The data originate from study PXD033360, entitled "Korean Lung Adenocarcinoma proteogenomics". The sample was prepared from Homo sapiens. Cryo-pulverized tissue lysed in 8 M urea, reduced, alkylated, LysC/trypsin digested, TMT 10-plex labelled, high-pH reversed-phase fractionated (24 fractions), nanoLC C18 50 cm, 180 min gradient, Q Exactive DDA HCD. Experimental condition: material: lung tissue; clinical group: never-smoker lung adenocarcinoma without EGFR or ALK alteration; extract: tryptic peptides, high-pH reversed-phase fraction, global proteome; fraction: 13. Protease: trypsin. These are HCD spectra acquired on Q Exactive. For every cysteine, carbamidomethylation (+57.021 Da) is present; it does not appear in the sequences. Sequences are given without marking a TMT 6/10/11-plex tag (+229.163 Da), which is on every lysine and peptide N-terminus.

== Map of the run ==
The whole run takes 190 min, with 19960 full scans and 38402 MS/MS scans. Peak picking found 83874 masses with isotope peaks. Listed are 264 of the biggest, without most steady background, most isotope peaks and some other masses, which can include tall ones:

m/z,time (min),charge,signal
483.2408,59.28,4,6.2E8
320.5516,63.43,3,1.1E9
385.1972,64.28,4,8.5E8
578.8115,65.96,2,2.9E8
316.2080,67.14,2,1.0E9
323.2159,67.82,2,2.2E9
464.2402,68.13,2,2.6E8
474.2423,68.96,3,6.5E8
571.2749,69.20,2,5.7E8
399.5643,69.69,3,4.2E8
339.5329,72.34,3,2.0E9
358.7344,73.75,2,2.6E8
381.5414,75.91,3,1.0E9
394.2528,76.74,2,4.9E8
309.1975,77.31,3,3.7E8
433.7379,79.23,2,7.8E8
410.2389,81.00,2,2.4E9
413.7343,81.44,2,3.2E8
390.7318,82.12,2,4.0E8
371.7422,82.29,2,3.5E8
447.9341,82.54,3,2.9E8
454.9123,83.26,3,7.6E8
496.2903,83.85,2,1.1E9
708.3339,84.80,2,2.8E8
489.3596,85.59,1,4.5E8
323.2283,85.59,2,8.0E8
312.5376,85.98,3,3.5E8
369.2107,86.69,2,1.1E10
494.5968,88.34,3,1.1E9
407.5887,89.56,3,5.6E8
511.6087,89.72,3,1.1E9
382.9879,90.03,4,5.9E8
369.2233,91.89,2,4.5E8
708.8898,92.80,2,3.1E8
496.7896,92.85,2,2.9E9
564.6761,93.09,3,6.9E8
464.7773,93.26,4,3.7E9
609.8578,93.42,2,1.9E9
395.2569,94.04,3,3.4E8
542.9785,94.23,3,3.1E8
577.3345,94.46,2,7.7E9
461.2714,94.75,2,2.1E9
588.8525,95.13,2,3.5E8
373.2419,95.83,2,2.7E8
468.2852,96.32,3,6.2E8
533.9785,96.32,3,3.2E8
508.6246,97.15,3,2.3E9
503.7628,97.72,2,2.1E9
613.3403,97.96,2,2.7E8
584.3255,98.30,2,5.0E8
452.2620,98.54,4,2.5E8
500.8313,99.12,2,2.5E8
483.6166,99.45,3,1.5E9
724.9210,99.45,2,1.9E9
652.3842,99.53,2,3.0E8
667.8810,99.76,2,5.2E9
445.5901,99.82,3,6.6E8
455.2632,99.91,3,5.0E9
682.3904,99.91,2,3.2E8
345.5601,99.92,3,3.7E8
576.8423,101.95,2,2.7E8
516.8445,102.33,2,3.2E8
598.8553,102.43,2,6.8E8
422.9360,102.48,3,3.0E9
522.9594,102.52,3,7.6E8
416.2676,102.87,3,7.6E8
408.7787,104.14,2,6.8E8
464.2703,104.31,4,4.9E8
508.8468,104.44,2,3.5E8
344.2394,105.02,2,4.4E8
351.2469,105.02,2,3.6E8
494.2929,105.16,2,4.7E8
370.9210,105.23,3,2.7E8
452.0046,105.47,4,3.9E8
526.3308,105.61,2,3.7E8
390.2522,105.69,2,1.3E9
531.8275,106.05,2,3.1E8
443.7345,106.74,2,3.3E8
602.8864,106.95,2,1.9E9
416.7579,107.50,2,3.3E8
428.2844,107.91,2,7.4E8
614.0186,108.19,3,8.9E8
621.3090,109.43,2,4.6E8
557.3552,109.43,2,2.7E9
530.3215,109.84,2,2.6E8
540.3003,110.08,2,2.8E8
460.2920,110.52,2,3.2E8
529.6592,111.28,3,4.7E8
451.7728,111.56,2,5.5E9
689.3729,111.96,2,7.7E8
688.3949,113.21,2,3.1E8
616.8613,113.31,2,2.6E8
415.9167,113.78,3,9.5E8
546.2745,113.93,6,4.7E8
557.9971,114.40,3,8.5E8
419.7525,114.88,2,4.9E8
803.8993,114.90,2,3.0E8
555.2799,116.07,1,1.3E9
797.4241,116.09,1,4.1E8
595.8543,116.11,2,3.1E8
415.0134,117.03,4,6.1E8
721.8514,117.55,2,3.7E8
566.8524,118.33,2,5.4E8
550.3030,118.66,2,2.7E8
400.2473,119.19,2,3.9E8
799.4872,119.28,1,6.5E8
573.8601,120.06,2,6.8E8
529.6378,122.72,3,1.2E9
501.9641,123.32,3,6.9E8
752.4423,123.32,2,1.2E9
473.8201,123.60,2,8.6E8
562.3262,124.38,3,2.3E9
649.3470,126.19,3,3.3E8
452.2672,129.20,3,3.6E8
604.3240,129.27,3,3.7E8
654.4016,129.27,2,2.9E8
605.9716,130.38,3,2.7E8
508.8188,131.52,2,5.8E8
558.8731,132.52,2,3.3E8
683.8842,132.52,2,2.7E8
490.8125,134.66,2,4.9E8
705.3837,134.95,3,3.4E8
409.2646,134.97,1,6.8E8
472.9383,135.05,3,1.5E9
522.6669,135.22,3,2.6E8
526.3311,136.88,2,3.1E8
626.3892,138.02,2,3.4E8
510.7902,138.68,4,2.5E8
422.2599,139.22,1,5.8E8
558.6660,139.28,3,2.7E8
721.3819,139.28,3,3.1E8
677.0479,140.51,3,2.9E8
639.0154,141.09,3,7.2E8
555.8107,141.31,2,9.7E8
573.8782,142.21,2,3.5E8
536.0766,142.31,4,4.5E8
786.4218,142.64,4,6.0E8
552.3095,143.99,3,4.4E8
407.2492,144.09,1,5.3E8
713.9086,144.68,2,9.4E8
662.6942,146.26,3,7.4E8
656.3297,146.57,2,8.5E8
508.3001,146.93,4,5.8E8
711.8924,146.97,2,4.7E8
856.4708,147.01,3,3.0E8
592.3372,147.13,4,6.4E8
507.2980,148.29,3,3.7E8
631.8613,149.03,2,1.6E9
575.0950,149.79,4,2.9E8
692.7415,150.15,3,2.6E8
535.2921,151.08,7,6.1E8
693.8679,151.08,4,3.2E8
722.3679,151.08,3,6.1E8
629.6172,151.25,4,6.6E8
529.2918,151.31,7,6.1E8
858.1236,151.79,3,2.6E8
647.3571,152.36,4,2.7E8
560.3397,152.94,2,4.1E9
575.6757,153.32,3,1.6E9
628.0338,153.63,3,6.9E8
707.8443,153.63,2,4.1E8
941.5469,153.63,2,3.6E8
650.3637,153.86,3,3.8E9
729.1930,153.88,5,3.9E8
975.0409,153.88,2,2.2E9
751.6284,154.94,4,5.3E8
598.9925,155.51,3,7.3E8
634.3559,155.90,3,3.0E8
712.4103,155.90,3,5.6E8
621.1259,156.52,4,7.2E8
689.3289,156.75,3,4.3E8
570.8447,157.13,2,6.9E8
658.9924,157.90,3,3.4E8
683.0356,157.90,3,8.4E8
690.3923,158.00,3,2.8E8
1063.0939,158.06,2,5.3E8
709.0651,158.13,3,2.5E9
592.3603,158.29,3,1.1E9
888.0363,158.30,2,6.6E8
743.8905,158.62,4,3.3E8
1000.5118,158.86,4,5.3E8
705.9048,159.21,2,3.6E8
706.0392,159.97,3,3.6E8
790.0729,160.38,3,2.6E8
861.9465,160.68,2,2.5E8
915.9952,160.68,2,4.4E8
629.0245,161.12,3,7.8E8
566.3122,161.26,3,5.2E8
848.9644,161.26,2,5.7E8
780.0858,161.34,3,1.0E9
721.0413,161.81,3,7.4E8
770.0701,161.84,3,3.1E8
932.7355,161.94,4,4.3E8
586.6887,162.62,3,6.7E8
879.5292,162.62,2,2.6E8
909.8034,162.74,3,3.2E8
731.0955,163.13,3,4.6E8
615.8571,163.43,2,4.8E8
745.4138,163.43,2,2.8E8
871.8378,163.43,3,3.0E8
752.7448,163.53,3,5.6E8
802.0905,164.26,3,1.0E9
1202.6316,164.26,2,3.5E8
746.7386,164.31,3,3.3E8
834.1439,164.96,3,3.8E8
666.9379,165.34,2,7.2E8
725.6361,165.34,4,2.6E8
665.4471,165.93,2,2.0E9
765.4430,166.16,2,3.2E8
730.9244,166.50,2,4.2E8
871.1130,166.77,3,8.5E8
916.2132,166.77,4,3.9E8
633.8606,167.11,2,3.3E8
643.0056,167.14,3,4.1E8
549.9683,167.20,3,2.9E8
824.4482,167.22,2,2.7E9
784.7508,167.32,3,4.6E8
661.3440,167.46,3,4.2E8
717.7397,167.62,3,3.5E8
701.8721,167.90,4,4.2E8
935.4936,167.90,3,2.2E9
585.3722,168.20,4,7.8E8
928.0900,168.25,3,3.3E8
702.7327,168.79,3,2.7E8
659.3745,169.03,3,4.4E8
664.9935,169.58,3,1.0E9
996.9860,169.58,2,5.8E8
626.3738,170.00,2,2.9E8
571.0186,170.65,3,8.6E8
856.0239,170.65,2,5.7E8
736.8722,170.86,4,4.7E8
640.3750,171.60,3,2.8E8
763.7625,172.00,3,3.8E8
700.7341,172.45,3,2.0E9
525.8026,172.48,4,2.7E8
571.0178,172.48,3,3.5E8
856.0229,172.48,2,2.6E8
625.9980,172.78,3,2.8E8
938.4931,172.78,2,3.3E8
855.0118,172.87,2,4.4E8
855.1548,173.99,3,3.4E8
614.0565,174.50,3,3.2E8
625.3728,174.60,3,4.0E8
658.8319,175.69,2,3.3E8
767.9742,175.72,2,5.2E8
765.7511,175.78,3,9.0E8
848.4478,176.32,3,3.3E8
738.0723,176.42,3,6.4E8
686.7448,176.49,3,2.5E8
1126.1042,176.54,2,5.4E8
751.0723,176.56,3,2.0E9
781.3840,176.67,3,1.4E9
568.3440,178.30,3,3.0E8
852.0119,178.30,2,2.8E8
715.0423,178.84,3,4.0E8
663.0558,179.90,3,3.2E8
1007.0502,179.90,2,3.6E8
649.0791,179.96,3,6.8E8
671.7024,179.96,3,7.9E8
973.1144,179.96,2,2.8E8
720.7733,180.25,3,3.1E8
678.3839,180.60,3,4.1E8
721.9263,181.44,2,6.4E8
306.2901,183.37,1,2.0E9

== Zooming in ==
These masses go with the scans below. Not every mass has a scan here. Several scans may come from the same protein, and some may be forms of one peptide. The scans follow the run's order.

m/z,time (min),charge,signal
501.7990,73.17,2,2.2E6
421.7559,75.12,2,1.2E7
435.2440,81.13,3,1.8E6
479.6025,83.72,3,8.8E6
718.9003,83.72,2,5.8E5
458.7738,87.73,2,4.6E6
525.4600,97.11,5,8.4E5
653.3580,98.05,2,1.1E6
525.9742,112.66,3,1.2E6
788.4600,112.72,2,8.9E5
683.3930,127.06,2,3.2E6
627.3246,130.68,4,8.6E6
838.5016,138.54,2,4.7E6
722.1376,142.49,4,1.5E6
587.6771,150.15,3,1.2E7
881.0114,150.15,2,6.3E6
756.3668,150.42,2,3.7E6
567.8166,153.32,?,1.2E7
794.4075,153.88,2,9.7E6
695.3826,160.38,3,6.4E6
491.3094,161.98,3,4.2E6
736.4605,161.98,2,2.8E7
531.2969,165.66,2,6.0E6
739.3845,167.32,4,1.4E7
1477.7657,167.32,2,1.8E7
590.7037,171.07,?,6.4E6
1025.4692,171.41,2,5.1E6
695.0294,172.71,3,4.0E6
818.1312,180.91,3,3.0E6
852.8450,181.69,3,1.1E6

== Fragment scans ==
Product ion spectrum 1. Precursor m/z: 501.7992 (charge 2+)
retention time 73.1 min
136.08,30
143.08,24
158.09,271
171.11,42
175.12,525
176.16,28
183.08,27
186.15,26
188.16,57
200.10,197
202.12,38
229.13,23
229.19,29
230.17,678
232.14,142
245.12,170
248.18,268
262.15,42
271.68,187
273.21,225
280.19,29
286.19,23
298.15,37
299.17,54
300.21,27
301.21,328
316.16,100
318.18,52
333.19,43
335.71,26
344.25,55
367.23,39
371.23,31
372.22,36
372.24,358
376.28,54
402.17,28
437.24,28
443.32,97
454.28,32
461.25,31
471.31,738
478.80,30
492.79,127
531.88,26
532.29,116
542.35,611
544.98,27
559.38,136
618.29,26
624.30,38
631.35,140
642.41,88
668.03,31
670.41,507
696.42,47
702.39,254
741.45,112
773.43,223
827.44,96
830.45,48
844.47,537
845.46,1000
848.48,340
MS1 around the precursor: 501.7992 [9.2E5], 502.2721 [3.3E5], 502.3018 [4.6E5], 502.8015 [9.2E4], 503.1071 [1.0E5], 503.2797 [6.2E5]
Assignments:
175.12	y1 +R
262.15	y2 +S
333.19	y3 +A
461.25	y4 +Q
532.29	y5 +A
631.35	y6 +V
702.39	y7 +A
301.21	b1 +A
372.24	b2 +A
471.31	b3 +V
542.35	b4 +A
670.41	b5 +Q
741.45	b6 +A
158.09	y1-NH3
245.12	y2-NH3
316.16	y3-NH3
273.21	a1
344.25	a2
443.32	a3
642.41	a5
492.79	p-H2O^2
171.11	int(AV)
200.10	int(AQ)
299.17	int(VAQ)
230.17	whole tag
Hits:
  AAVAQASR, confident, 99%

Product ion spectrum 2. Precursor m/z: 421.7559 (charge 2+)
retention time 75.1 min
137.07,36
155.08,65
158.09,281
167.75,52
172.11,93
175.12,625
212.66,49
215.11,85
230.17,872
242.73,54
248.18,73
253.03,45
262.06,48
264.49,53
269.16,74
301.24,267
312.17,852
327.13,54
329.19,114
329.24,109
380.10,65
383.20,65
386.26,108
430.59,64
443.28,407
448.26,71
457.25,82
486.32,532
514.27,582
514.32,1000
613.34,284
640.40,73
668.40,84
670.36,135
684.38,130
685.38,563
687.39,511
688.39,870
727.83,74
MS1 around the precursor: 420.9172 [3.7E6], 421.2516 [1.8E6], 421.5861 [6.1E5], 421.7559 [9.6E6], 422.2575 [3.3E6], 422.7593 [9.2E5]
Assignments:
175.12	y1 +R
329.19	y3 +PG
457.25	y5 +GA
514.27	y6 +G
329.24	b1 +V
386.26	b2 +G
443.28	b3 +G
514.32	b4 +A
668.40	b6 +PG
158.09	y1-NH3
215.11	y2-NH3
312.17	y3-NH3
383.20	y4-NH3
301.24	a1
486.32	a4
640.40	a6
155.08	int(PG)
230.17	whole tag
Hits:
  VGGAPGR, possible, 50%

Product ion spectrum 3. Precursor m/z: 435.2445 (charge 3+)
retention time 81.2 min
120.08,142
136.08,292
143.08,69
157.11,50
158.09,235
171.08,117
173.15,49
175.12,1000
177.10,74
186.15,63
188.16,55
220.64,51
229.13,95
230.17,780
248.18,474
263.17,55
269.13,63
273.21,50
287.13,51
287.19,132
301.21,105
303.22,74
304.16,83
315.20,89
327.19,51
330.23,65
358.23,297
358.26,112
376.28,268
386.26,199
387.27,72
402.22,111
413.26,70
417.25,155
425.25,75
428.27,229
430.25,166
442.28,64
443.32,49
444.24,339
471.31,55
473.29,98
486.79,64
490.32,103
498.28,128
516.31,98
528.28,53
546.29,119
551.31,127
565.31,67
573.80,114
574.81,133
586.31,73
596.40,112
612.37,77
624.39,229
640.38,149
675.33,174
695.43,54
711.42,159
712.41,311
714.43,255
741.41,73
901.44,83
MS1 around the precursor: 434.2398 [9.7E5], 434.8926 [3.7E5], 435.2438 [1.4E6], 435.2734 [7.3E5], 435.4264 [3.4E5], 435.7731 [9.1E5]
Assignments:
175.12	y1 +R
304.16	y2 +E
417.25	y3 +I
546.29	y4 +E
675.33	y5 +E
287.19	b1 +G
386.26	b2 +V
473.29	b3 +S
315.20	b4^2 +R
444.24	b6^2 +EE
565.31	b8^2 +IE
157.11	y1-H2O
158.09	y1-NH3
287.13	y2-NH3
528.28	y4-H2O
901.44	y7-NH3
612.37	b4-NH3
741.41	b5-NH3
358.26	a2
230.17	whole tag
Hits:
  GVSREEIER, confident, 99%

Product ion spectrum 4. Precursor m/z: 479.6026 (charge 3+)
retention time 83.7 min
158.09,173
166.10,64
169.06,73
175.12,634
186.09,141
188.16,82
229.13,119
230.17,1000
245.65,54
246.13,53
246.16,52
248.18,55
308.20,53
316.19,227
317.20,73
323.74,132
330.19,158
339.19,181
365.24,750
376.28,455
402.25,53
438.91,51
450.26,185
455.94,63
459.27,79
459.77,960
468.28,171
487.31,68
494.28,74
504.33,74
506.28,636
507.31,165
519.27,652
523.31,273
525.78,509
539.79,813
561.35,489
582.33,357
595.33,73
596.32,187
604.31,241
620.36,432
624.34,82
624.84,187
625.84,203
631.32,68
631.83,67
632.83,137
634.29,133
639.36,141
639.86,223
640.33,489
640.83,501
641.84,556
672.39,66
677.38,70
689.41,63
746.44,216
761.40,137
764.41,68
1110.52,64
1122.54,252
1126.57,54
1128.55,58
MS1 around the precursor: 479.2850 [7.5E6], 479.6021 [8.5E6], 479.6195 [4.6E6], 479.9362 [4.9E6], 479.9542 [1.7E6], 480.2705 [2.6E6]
Assignments:
175.12	y1 +R
246.16	y2 +A
519.27	y4 +CI
634.29	y5 +D
317.20	b1 +S
402.25	b3^2 +KE
459.77	b4^2 +D
539.79	b5^2 +C
596.32	b6^2 +I
158.09	y1-NH3
229.13	y2-NH3
230.17	whole tag
Hits:
  SKEDCIAR, confident, 99%

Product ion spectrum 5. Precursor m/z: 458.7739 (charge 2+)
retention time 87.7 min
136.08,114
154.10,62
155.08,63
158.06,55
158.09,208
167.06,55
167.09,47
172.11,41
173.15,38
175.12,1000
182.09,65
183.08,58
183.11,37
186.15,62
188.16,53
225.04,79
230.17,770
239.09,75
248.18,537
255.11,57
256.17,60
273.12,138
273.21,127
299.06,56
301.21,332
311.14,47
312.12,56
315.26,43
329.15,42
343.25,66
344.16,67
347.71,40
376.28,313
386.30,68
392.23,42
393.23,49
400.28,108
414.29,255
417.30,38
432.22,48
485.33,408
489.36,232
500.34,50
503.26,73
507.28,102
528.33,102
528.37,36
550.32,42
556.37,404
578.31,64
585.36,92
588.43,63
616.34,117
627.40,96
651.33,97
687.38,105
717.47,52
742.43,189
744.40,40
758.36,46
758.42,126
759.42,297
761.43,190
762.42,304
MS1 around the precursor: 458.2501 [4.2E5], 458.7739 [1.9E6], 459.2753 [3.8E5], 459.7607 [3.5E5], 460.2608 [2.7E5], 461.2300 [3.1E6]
Assignments:
175.12	y1 +R
432.22	y4 +AAD
503.26	y5 +A
616.34	y6 +L
301.21	b1 +A
414.29	b2 +L
485.33	b3 +A
556.37	b4 +A
627.40	b5 +A
742.43	b6 +D
158.09	y1-NH3
273.12	y2-NH3
344.16	y3-NH3
273.21	a1
386.30	a2
528.37	a4
256.17	int(LAA)
329.15	int(AAAD)
230.17	whole tag
Hits:
  ALAAADR, confident, 99%

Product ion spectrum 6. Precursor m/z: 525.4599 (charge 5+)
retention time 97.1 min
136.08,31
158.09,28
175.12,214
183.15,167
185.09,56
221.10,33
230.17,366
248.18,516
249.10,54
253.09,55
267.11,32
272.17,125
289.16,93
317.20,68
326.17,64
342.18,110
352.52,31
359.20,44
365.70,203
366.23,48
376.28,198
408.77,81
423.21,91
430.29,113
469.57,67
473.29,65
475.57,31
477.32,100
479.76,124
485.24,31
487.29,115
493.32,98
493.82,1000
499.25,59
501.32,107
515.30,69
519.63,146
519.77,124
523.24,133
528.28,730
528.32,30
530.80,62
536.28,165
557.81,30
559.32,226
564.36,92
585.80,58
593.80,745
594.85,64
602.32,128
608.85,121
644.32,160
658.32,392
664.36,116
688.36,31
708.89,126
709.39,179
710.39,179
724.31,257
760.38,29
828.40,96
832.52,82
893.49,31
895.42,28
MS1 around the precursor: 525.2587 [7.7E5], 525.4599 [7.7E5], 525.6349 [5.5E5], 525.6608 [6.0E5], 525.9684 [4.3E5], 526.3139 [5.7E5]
Assignments:
175.12	y1 +R
272.17	y2 +P
365.70	y6^2
423.21	y7^2 +D
479.76	y8^2 +L
528.28	y9^2 +P
352.52	y9^3
585.80	y10^2 +D
317.20	b1 +S
430.29	b2 +L
501.32	b3 +A
536.28	b8^2
593.80	b9^2 +D
658.32	b10^2 +E
523.24	b12^3 +HD
158.09	y1-NH3
828.40	y7-NH3
519.77	y9-NH3^2
326.17	int(DPL)
230.17	whole tag
Hits:
  SLAPDRSDDEHDPLDNTSRPR via the M+1 peak, confident, 98%

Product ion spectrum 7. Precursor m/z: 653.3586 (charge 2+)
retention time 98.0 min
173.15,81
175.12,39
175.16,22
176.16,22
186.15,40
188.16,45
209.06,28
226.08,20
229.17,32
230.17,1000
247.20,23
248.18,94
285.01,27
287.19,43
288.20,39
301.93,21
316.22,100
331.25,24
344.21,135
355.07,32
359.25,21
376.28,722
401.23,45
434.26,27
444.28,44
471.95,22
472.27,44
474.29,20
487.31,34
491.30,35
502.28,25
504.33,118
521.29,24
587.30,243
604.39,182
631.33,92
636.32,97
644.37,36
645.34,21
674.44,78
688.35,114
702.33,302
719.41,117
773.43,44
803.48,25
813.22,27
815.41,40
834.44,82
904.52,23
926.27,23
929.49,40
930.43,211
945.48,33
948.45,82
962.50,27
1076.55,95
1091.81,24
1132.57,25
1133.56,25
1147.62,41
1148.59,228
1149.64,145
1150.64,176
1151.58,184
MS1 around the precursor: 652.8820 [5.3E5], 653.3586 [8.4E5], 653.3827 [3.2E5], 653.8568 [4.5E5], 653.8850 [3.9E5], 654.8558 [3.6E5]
Assignments:
376.28	y1 +K
491.30	y2 +D
604.39	y3 +L
719.41	y4 +D
834.44	y5 +D
962.50	y6 +Q
344.21	b1 +N
472.27	b2 +Q
587.30	b3 +D
702.33	b4 +D
815.41	b5 +L
930.43	b6 +D
359.25	y1-NH3
945.48	y6-NH3
316.22	a1
444.28	a2
230.17	whole tag
Hits:
  NQDDLDK, confident, 99%

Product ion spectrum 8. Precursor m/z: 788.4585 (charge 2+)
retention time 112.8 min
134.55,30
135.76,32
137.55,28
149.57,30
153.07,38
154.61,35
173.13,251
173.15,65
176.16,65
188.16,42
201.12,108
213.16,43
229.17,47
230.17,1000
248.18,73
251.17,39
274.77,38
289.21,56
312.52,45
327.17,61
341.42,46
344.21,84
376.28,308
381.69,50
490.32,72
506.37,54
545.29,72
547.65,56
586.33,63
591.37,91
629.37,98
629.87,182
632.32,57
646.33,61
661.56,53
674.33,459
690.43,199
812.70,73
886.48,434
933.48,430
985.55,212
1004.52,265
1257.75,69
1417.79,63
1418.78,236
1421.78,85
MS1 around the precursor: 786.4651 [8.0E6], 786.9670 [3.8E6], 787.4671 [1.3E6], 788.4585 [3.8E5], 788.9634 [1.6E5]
Assignments:
376.28	y1 +K
490.32	y2 +N
591.37	y3 +T
690.43	y4 +V
344.21	b1 +N
545.29	b4 +GGS
674.33	b5 +E
886.48	b7 +IV
985.55	b8 +V
646.33	a5
230.17	whole tag
Hits:
  NGGSEIVVTNK, confident, 99%

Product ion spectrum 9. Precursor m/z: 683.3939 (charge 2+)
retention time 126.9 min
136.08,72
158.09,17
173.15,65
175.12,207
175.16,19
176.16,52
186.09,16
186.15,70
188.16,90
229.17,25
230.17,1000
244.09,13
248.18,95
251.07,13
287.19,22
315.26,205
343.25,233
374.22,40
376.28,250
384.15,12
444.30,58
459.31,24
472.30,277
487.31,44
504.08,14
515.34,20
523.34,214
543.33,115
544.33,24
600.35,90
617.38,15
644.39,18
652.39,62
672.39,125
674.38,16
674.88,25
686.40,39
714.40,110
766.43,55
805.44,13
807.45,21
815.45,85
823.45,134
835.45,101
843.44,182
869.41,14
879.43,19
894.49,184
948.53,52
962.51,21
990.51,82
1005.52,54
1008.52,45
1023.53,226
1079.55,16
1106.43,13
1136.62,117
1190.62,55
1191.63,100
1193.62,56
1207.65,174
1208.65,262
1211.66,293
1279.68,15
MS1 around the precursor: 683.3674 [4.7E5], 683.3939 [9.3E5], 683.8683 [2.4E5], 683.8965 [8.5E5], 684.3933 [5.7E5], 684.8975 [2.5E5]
Assignments:
376.28	y1 +K
523.34	y2 +F
652.39	y3 +E
766.43	y4 +N
823.45	y5 +G
894.49	y6 +A
1023.53	y7 +E
343.25	b1 +I
472.30	b2 +E
543.33	b3 +A
600.35	b4 +G
714.40	b5 +N
843.44	b6 +E
990.51	b7 +F
805.44	y5-H2O
1005.52	y7-H2O
315.26	a1
444.30	a2
515.34	a3
686.40	a5
815.45	a6
674.38	p-H2O^2
674.88	p-NH3^2
244.09	int(NE)
230.17	whole tag
Hits:
  IEAGNEFK, confident, 99%

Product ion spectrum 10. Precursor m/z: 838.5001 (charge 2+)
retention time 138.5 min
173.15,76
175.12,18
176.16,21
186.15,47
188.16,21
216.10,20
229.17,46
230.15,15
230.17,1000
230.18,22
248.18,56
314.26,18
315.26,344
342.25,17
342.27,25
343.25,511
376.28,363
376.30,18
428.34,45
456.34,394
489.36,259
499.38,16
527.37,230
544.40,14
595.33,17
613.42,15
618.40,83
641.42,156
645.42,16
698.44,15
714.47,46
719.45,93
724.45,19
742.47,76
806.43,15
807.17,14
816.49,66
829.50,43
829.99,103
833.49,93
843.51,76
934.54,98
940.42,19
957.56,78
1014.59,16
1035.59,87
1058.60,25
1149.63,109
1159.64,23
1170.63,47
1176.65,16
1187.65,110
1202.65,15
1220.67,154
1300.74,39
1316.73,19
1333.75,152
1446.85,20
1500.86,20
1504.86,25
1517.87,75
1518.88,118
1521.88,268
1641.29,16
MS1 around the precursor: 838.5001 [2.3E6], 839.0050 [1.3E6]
Assignments:
376.28	y1 +K
489.36	y2 +L
618.40	y3 +E
719.45	y4 +T
833.49	y5 +N
934.54	y6 +T
1035.59	y7 +T
1149.63	y8 +N
1220.67	y9 +A
1333.75	y10 +L
343.25	b1 +I
456.34	b2 +L
527.37	b3 +A
641.42	b4 +N
742.47	b5 +T
843.51	b6 +T
957.56	b7 +N
1058.60	b8 +T
1187.65	b9 +E
1300.74	b10 +L
1202.65	y9-H2O
1316.73	y10-NH3
724.45	b5-H2O
1170.63	b9-NH3
315.26	a1
428.34	a2
499.38	a3
613.42	a4
714.47	a5
829.50	p-H2O^2
829.99	p-NH3^2
216.10	int(NT)
230.17	whole tag
Hits:
  ILANTTNTELK, confident, 99%

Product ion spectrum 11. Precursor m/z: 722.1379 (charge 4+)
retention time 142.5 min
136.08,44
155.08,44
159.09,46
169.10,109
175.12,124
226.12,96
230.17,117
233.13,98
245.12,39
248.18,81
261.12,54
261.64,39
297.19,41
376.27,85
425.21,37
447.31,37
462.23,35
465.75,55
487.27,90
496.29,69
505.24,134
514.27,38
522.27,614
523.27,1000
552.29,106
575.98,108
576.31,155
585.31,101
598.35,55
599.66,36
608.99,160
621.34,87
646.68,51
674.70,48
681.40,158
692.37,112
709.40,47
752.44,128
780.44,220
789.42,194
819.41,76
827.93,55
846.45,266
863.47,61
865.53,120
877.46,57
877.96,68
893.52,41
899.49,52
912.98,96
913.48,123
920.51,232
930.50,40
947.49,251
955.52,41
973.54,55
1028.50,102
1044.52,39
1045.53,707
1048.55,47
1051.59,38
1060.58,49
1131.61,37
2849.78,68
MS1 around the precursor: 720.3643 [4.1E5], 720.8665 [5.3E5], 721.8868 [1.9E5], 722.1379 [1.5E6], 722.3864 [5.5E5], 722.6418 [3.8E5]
Assignments:
175.12	y1 +R
425.21	y3 +YS
522.27	y4 +P
261.64	y4^2
621.34	y5 +V
692.37	y6 +A
789.42	y7 +P
846.45	y8 +G
947.49	y9 +T
1060.58	y10 +I
1131.61	y11 +A
920.51	y17^2
930.50	b5
465.75	b5^2
1045.53	b6 +D
523.27	b6^2
514.27	b10^3
827.93	b11^2 +N
552.29	b11^3
877.46	b12^2 +V
585.31	b12^3
912.98	b13^2 +A
608.99	b13^3
646.68	b14^3 +I
1048.55	b16^2 +TG
245.12	y2-NH3
505.24	y4-NH3
863.47	y16-NH3^2
598.35	b3-NH3
913.48	b5-NH3
1028.50	b6-NH3
819.41	b11-NH3^2
155.08	int(GP)
169.10	int(PA)
226.12	int(GPA)
233.13	int(PY-CO)
261.12	int(PY)
496.29	int(PRLE)
709.40	int(PRLENV)
136.08	imm Y
159.09	imm W
230.17	whole tag
877.96	b12^2 iso1
Hits:
  RTQWEDPRLENVAITGPAVPYSR via the M+1 peak, confident, 99%

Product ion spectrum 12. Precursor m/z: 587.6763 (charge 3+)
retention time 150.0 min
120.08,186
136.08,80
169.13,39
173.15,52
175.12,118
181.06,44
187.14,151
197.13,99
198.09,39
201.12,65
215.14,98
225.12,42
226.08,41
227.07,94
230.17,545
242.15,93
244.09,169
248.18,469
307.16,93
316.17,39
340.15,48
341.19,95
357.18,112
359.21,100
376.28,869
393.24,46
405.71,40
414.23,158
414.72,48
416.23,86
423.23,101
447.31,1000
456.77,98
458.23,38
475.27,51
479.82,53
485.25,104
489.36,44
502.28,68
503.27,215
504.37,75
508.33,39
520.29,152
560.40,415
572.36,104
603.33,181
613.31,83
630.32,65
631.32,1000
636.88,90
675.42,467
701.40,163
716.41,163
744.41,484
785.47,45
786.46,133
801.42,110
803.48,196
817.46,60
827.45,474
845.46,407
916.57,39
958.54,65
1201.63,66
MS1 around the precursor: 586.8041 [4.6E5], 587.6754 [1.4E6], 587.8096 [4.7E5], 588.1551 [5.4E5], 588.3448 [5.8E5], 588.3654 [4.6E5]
Assignments:
376.28	y1 +K
447.31	y2 +A
560.40	y3 +L
675.42	y4 +D
803.48	y5 +Q
916.57	y6 +L
359.21	b1 +E
416.23	b2 +G
503.27	b3 +S
631.32	b4 +Q
744.41	b5 +L
845.46	b6 +T
958.54	b7 +L
1201.63	b9 +QD
785.47	y5-H2O
786.46	y5-NH3
393.24	y5-H2O^2
485.25	b3-H2O
613.31	b4-H2O
827.45	b6-H2O
475.27	a3
603.33	a4
716.41	a5
817.46	a6
187.14	int(LT-CO)
197.13	int(LT-H2O)
215.14	int(LT)
242.15	int(QL)
244.09	int(QD)
357.18	int(LQD)
458.23	int(TLQD)
230.17	whole tag
Hits:
  EGSQLTLQDLAK, confident, 99%

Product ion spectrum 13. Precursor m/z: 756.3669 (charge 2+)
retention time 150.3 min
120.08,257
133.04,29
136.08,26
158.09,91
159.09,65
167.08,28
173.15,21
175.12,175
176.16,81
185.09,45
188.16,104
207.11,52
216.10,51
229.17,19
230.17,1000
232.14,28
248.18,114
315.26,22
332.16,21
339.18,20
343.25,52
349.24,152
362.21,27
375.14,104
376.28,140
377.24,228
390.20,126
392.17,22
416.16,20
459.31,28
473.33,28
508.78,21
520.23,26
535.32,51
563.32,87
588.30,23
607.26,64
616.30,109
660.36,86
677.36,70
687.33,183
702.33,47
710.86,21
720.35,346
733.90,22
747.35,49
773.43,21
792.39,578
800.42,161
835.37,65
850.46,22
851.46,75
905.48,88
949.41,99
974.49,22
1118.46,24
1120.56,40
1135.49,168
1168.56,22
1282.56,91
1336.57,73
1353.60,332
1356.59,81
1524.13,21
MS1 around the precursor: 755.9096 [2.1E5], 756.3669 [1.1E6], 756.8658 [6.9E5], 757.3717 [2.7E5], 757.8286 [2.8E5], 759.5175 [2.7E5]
Assignments:
175.12	y1 +R
232.14	y2 +G
392.17	y3 +C
520.23	y4 +Q
607.26	y5 +S
720.35	y6 +I
835.37	y7 +D
949.41	y8 +N
1135.49	y9 +W
377.24	b1 +F
563.32	b2 +W
677.36	b3 +N
792.39	b4 +D
905.48	b5 +I
1120.56	b7 +SQ
158.09	y1-NH3
375.14	y3-NH3
702.33	y6-H2O
1118.46	y9-NH3
974.49	b6-H2O
349.24	a1
535.32	a2
747.35	p-H2O^2
216.10	int(SQ)
416.16	int(WND)
120.08	imm F
133.04	imm C(cam)
159.09	imm W
230.17	whole tag
Hits:
  FWNDISQCGR, confident, 99%

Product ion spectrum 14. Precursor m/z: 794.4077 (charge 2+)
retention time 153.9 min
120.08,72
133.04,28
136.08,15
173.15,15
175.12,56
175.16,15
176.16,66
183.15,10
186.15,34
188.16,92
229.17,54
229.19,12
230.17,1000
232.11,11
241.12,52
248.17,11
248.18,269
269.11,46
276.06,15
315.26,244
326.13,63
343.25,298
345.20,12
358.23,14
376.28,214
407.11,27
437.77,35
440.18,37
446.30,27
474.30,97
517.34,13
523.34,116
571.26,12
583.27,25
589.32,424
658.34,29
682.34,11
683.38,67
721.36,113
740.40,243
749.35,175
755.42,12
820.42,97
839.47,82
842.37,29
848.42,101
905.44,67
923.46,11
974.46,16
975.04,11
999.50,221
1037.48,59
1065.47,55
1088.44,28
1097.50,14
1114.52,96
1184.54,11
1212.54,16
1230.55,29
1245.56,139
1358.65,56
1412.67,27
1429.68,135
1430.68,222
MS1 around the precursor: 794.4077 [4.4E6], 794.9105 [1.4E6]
Assignments:
376.28	y1 +K
523.34	y2 +F
683.38	y3 +C
740.40	y4 +G
839.47	y5 +V
999.50	y6 +C
1114.52	y7 +D
1245.56	y8 +M
343.25	b1 +I
474.30	b2 +M
589.32	b3 +D
749.35	b4 +C
848.42	b5 +V
905.44	b6 +G
1065.47	b7 +C
1212.54	b8 +F
1097.50	y7-NH3
315.26	a1
446.30	a2
721.36	a4
820.42	a5
1037.48	a7
1184.54	a8
276.06	int(DC)
407.11	int(MDC)
120.08	imm F
133.04	imm C(cam)
230.17	whole tag
Hits:
  IMDCVGCFK, confident, 99%

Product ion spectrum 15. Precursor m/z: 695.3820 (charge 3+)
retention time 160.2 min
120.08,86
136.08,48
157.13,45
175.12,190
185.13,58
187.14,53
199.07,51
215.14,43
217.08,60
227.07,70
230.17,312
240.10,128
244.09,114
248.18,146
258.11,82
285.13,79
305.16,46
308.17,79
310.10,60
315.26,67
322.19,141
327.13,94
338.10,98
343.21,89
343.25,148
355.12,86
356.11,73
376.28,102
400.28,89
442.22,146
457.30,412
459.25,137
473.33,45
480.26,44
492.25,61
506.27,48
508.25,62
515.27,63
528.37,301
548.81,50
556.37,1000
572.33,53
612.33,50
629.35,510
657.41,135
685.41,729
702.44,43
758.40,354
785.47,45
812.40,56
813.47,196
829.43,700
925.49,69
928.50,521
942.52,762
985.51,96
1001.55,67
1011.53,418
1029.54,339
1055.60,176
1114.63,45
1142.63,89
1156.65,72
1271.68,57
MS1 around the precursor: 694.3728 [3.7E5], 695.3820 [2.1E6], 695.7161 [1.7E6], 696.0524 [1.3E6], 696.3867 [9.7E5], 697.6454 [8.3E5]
Assignments:
175.12	y1 +R
322.19	y2 +F
459.25	y3 +H
572.33	y4 +L
629.35	y5 +G
758.40	y6 +E
829.43	y7 +A
942.52	y8 +L
1055.60	y9 +I
1156.65	y10 +T
1271.68	y11 +D
343.25	b1 +I
400.28	b2 +G
457.30	b3 +G
556.37	b4 +V
685.41	b5 +Q[Deamidated]
813.47	b6 +Q
928.50	b7 +D
1029.54	b8 +T
1142.63	b9 +I
305.16	y2-NH3
442.22	y3-NH3
612.33	y5-NH3
812.40	y7-NH3
925.49	y8-NH3
1011.53	b8-H2O
315.26	a1
528.37	a4
657.41	a5
785.47	a6
1001.55	a8
1114.63	a9
157.13	int(LA-CO)
185.13	int(LA)
187.14	int(TI-CO)
199.07	int(DT-H2O)
215.14	int(TI)
217.08	int(DT)
244.09	int(QD)
258.11	int(Q[Deamidated]Q)
285.13	int(HF)
308.17	int(GLH)
120.08	imm F
230.17	whole tag
Hits:
  IGGVQ[Deamidated]QDTILAEGLHFR, confident, 98%

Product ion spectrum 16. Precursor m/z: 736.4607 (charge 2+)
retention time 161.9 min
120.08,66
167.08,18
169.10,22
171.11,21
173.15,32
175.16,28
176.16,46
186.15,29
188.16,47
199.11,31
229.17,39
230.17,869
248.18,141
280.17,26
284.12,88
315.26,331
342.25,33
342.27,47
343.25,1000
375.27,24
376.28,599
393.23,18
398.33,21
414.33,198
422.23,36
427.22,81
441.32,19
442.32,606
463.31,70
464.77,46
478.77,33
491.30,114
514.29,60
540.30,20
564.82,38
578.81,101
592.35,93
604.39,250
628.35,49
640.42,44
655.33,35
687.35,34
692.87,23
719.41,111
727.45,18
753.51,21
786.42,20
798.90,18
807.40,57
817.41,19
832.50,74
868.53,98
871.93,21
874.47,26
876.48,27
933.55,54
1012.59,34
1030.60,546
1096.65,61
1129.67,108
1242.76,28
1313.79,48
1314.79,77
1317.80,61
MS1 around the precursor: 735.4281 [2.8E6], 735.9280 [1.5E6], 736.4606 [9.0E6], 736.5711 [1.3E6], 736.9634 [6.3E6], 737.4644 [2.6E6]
Assignments:
376.28	y1 +K
491.30	y2 +D
604.39	y3 +L
719.41	y4 +D
832.50	y5 +L
933.55	y6 +T
1030.60	y7 +P
1129.67	y8 +V
343.25	b1 +L
442.32	b2 +V
640.42	b4 +PT
753.51	b5 +L
868.53	b6 +D
1096.65	b8 +LD
1012.59	y7-H2O
315.26	a1
414.33	a2
727.45	p-H2O^2
171.11	int(PT-CO)
199.11	int(PT)
427.22	int(PTLD)
540.30	int(PTLDL)
655.33	int(PTLDLD)
230.17	whole tag
Hits:
  LVPTLDLDK, confident, 99%

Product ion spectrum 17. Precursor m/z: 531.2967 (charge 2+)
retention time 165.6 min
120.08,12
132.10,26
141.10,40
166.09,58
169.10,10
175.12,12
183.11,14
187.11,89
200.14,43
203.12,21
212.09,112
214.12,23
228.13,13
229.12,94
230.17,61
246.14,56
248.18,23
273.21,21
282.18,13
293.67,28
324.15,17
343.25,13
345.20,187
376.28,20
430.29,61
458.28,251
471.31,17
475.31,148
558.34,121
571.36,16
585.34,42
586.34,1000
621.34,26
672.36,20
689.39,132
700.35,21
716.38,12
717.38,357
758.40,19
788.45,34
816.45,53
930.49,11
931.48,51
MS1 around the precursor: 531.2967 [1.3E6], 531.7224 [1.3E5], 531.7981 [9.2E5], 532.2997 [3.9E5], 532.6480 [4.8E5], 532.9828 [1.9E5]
Assignments:
132.10	y1 +I
246.14	y2 +N
345.20	b1 +D
458.28	b2 +L
586.34	b3 +Q
717.38	b4 +M
816.45	b5 +V
930.49	b6 +N
228.13	y2-H2O
229.12	y2-NH3
700.35	b4-NH3
430.29	a2
558.34	a3
689.39	a4
788.45	a5
214.12	int(VN)
230.17	whole tag
Hits:
  DLQMVNI, confident, 99%

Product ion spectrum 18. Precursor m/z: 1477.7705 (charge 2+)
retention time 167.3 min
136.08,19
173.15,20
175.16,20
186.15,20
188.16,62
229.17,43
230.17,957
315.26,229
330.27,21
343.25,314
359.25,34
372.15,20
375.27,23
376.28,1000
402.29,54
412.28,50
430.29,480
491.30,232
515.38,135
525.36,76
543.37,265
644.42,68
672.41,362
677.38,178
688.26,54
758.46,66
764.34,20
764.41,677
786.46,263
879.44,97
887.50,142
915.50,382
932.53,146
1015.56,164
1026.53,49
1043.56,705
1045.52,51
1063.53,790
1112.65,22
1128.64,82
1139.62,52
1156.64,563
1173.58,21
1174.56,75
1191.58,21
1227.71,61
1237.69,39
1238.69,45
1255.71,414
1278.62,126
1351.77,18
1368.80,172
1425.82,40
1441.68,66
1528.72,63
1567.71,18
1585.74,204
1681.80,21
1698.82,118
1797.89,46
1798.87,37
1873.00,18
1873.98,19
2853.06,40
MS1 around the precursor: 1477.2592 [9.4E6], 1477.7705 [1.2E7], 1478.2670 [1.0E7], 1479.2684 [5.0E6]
Assignments:
376.28	y1 +K
491.30	y2 +D
677.38	y3 +W
764.41	y4 +S
879.44	y5 +D
1063.53	y7 +PS
1191.58	y8 +Q
1278.62	y9 +S
1441.68	y10 +Y
1528.72	y11 +S
1585.74	y12 +G
1698.82	y13 +I
1797.89	y14 +V
343.25	b1 +I
430.29	b2 +S
543.37	b3 +I
672.41	b4 +E
786.46	b5 +N
915.50	b6 +E
1043.56	b7 +Q
1156.64	b8 +L
1255.71	b9 +V
1368.80	b10 +I
1425.82	b11 +G
359.25	y1-NH3
1045.52	y7-H2O
1173.58	y8-H2O
1174.56	y8-NH3
1567.71	y12-H2O
1681.80	y13-NH3
412.28	b2-H2O
525.36	b3-H2O
1026.53	b7-NH3
1139.62	b8-NH3
1237.69	b9-H2O
1238.69	b9-NH3
1351.77	b10-NH3
1873.00	b15-H2O
1873.98	b15-NH3
315.26	a1
402.29	a2
515.38	a3
644.42	a4
758.46	a5
887.50	a6
1015.56	a7
1227.71	a9
372.15	int(NEQ)
688.26	int(PSDSWD)
136.08	imm Y
230.17	whole tag
Hits:
  ISIENEQLVIGSYSQPSDSWDK via the M+1 peak, confident, 99%

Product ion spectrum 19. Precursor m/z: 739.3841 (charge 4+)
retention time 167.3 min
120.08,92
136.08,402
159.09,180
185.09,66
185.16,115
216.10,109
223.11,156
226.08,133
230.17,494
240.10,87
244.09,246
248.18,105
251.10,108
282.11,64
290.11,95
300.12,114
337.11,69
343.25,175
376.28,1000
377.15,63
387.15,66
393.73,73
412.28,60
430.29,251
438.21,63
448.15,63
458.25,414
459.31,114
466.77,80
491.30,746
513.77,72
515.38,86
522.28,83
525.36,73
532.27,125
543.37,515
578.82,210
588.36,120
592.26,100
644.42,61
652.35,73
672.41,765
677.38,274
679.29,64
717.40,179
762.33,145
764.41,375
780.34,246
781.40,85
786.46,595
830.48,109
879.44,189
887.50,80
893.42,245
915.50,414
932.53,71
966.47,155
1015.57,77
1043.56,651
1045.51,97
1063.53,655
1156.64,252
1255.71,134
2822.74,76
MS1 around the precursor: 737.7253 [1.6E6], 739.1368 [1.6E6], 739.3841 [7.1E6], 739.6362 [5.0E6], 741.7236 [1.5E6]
Assignments:
376.28	y1 +K
491.30	y2 +D
677.38	y3 +W
764.41	y4 +S
879.44	y5 +D
966.47	y6 +S
1063.53	y7 +P
532.27	y7^2
343.25	b1 +I
430.29	b2 +S
543.37	b3 +I
672.41	b4 +E
786.46	b5 +N
915.50	b6 +E
1043.56	b7 +Q
1156.64	b8 +L
1255.71	b9 +V
1045.51	y7-H2O
412.28	b2-H2O
525.36	b3-H2O
515.38	a3
644.42	a4
887.50	a6
1015.57	a7
185.09	int(PS)
216.10	int(SQ)
223.11	int(SY-CO)
226.08	int(EN-H2O)
244.09	int(EN)
251.10	int(SY)
282.11	int(PSD-H2O)
300.12	int(PSD)
387.15	int(PSDS)
136.08	imm Y
159.09	imm W
230.17	whole tag
Hits:
  ISIENEQLVIGSYSQPSDSWDK via the M+1 peak, probable, 95%

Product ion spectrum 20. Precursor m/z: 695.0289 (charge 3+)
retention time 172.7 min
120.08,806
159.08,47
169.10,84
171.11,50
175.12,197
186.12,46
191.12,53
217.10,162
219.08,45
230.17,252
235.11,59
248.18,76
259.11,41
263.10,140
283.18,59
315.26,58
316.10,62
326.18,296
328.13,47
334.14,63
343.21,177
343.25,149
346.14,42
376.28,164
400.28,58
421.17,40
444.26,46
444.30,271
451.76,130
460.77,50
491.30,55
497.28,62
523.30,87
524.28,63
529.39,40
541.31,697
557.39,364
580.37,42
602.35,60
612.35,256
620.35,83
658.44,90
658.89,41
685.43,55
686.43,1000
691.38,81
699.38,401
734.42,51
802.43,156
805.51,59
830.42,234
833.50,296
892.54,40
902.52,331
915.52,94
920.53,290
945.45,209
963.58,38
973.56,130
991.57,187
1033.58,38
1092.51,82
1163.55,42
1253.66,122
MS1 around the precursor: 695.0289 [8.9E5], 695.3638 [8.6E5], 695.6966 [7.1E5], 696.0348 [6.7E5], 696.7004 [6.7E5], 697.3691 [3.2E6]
Assignments:
175.12	y1 +R
343.21	y3 +PA
444.26	y4 +T
541.31	y5 +P
612.35	y6 +A
699.38	y7 +S
830.42	y8 +M
945.45	y9 +D
1092.51	y10 +F
1163.55	y11 +A
343.25	b1 +L
444.30	b2 +T
557.39	b3 +L
686.43	b4 +E
833.50	b5 +F
920.53	b6 +S
991.57	b7 +A
1253.66	b9 +FD
326.18	y3-NH3
523.30	y5-H2O
524.28	y5-NH3
902.52	b6-H2O
973.56	b7-H2O
315.26	a1
529.39	a3
658.44	a4
805.51	a5
892.54	a6
963.58	a7
159.08	int(SA)
169.10	int(AP)
217.10	int(FS-H2O)
219.08	int(MS)
235.11	int(FS)
263.10	int(FD)
334.14	int(AFD)
421.17	int(SAFD)
120.08	imm F
230.17	whole tag
Hits:
  LTLEFSAFDMSAPTPAR, confident, 99%

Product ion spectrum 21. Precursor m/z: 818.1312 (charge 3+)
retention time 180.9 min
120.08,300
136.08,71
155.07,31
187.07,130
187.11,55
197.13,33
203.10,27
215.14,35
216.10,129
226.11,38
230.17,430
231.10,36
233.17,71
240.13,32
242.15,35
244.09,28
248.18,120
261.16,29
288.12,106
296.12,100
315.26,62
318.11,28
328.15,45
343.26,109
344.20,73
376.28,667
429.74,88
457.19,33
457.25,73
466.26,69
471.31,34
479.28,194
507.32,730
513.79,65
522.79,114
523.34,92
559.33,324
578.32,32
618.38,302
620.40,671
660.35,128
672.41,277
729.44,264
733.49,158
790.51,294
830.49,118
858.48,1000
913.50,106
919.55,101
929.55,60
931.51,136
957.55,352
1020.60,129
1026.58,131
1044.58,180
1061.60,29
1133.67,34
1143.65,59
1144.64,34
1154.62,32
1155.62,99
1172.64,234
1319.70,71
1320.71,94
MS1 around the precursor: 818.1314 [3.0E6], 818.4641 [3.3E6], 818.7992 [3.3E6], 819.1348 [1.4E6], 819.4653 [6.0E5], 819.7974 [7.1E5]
Assignments:
376.28	y1 +K
507.32	y2 +M
620.40	y3 +I
733.49	y4 +I
790.51	y5 +G
919.55	y6 +E
1020.60	y7 +T
1133.67	y8 +L
343.26	b1 +I
559.33	b3 +TD
672.41	b4 +I
729.44	b5 +G
858.48	b6 +E
957.55	b7 +V
1044.58	b8 +S
1172.64	b9 +Q
1319.70	b10 +F
1026.58	b8-H2O
1154.62	b9-H2O
315.26	a1
830.49	a6
929.55	a7
1144.64	a9
187.07	int(GE)
187.11	int(VS)
197.13	int(LT-H2O)
203.10	int(TE-CO)
215.14	int(LT)
216.10	int(SQ)
231.10	int(TE)
233.17	int(FL-CO)
261.16	int(FL)
288.12	int(TEG)
120.08	imm F
230.17	whole tag
1320.71	b10 iso1
Hits:
  ITDIGEVSQFLTEGIIMK, confident, 99%

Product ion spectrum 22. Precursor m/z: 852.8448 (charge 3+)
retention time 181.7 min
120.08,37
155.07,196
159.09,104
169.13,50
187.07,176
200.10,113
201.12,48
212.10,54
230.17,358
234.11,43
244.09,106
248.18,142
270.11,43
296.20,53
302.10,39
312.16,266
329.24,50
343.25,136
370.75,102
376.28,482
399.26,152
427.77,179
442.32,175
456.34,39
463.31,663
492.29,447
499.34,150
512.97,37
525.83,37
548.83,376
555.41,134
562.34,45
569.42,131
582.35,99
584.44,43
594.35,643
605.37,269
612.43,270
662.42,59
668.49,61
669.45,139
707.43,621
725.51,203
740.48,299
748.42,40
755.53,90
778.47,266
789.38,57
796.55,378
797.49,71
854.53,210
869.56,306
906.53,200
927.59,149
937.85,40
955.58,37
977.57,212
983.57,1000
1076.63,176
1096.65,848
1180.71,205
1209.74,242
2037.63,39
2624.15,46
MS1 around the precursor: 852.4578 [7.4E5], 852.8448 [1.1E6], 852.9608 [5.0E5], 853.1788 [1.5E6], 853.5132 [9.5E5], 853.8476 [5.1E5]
Assignments:
376.28	y1 +K
463.31	y2 +S
594.35	y3 +M
707.43	y4 +I
778.47	y5 +A
906.53	y6 +Q
977.57	y7 +A
1076.63	y8 +V
343.25	b1 +L
442.32	b2 +V
555.41	b3 +I
612.43	b4 +G
669.45	b5 +G
740.48	b6 +A
854.53	b8 +GG
983.57	b9 +E
1096.65	b10 +L
1209.74	b11 +I
955.58	a9
187.07	int(GE)
200.10	int(AQ)
201.12	int(IS)
244.09	int(GGE)
230.17	whole tag
Hits:
  LVIGGAGGELIISAVAQAIMSK, confident, 99%

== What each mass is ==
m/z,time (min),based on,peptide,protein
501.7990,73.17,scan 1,AAVAQASR,MYO18A
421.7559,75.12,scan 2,VGGAPGR (uncertain),"GGT5, if the peptide is right"
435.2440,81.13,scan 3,GVSREEIER,DAPK3 (or a close relative)
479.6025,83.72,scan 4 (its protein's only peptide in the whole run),SKEDCIAR,DNAJC1 (rests on one peptide)
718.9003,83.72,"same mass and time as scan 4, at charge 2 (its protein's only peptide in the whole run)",SKEDCIAR,DNAJC1 (rests on one peptide)
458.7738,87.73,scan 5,ALAAADR,ATG7
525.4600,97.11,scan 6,SLAPDRSDDEHDPLDNTSRPR via the M+1 peak,MYO18A
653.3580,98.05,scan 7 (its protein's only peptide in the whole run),NQDDLDK,MAP3K3 (rests on one peptide)
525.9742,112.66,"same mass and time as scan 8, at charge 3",NGGSEIVVTNK,NEDD4
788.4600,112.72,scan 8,NGGSEIVVTNK,NEDD4
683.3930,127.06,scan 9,IEAGNEFK,DAPK3
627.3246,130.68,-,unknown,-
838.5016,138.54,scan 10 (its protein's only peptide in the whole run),ILANTTNTELK,TWF1 (rests on one peptide)
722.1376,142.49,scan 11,RTQWEDPRLENVAITGPAVPYSR via the M+1 peak,NEDD4
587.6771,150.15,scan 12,EGSQLTLQDLAK,GGT5
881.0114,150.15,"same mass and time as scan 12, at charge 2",EGSQLTLQDLAK,GGT5
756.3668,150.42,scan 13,FWNDISQCGR,ERO1A
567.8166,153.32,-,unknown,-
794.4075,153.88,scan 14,IMDCVGCFK,ERO1A
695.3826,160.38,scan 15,IGGVQ[Deamidated]QDTILAEGLHFR,PHB2
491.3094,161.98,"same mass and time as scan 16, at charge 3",LVPTLDLDK,ATG7
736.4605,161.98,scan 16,LVPTLDLDK,ATG7
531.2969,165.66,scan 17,DLQMVNI,PHB2
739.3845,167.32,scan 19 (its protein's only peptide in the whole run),ISIENEQLVIGSYSQPSDSWDK via the M+1 peak,TWF1 (rests on one peptide)
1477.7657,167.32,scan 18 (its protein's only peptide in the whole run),ISIENEQLVIGSYSQPSDSWDK via the M+1 peak,TWF1 (rests on one peptide)
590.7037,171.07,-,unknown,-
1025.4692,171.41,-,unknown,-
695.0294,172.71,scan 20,LTLEFSAFDMSAPTPAR,ATG7
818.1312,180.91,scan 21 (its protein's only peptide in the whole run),ITDIGEVSQFLTEGIIMK,MET (rests on one peptide)
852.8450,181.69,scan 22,LVIGGAGGELIISAVAQAIMSK,GGT5

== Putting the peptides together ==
- Scans 1 and 6: 2 peptides of Unconventional myosin-XVIIIa (MYO18A, Q92614). These scans cover residues 1764-1771 and 2014-2034 of its 2054 residues.
- Scans 3 and 9: 2 peptides of Death-associated protein kinase 3 (DAPK3, O43293). These scans cover residues 55-63 and 168-175 of its 454 residues. 1 of the peptides could also come from a close relative.
- Scans 5, 16 and 20: 3 peptides of Ubiquitin-like modifier-activating enzyme ATG7 (ATG7, O95352). These scans cover residues 63-79, 344-352 and 414-420 of its 703 residues.
- Scans 8 and 11: 2 peptides of E3 ubiquitin-protein ligase NEDD4 (NEDD4, P46934). These scans cover residues 917-939 and 1136-1146 of its 1319 residues.
- Scans 10, 18 and 19: 2 peptides of Twinfilin-1 (TWF1, Q12792). These scans cover residues 30-51 and 213-223 of its 350 residues.
- Scans 12 and 22: 2 peptides of Glutathione hydrolase 5 proenzyme (GGT5, P36269). These scans cover residues 251-262 and 485-506 of its 586 residues. Scan 2 may belong here too.
- Scans 13 and 14: 2 peptides of ERO1-like protein alpha (ERO1A, Q96HE7). These scans cover residues 87-96 and 388-396 of its 468 residues.
- Scans 15 and 17: 2 peptides of Prohibitin-2 (PHB2, Q99623). These scans cover residues 55-71 and 98-104 of its 299 residues.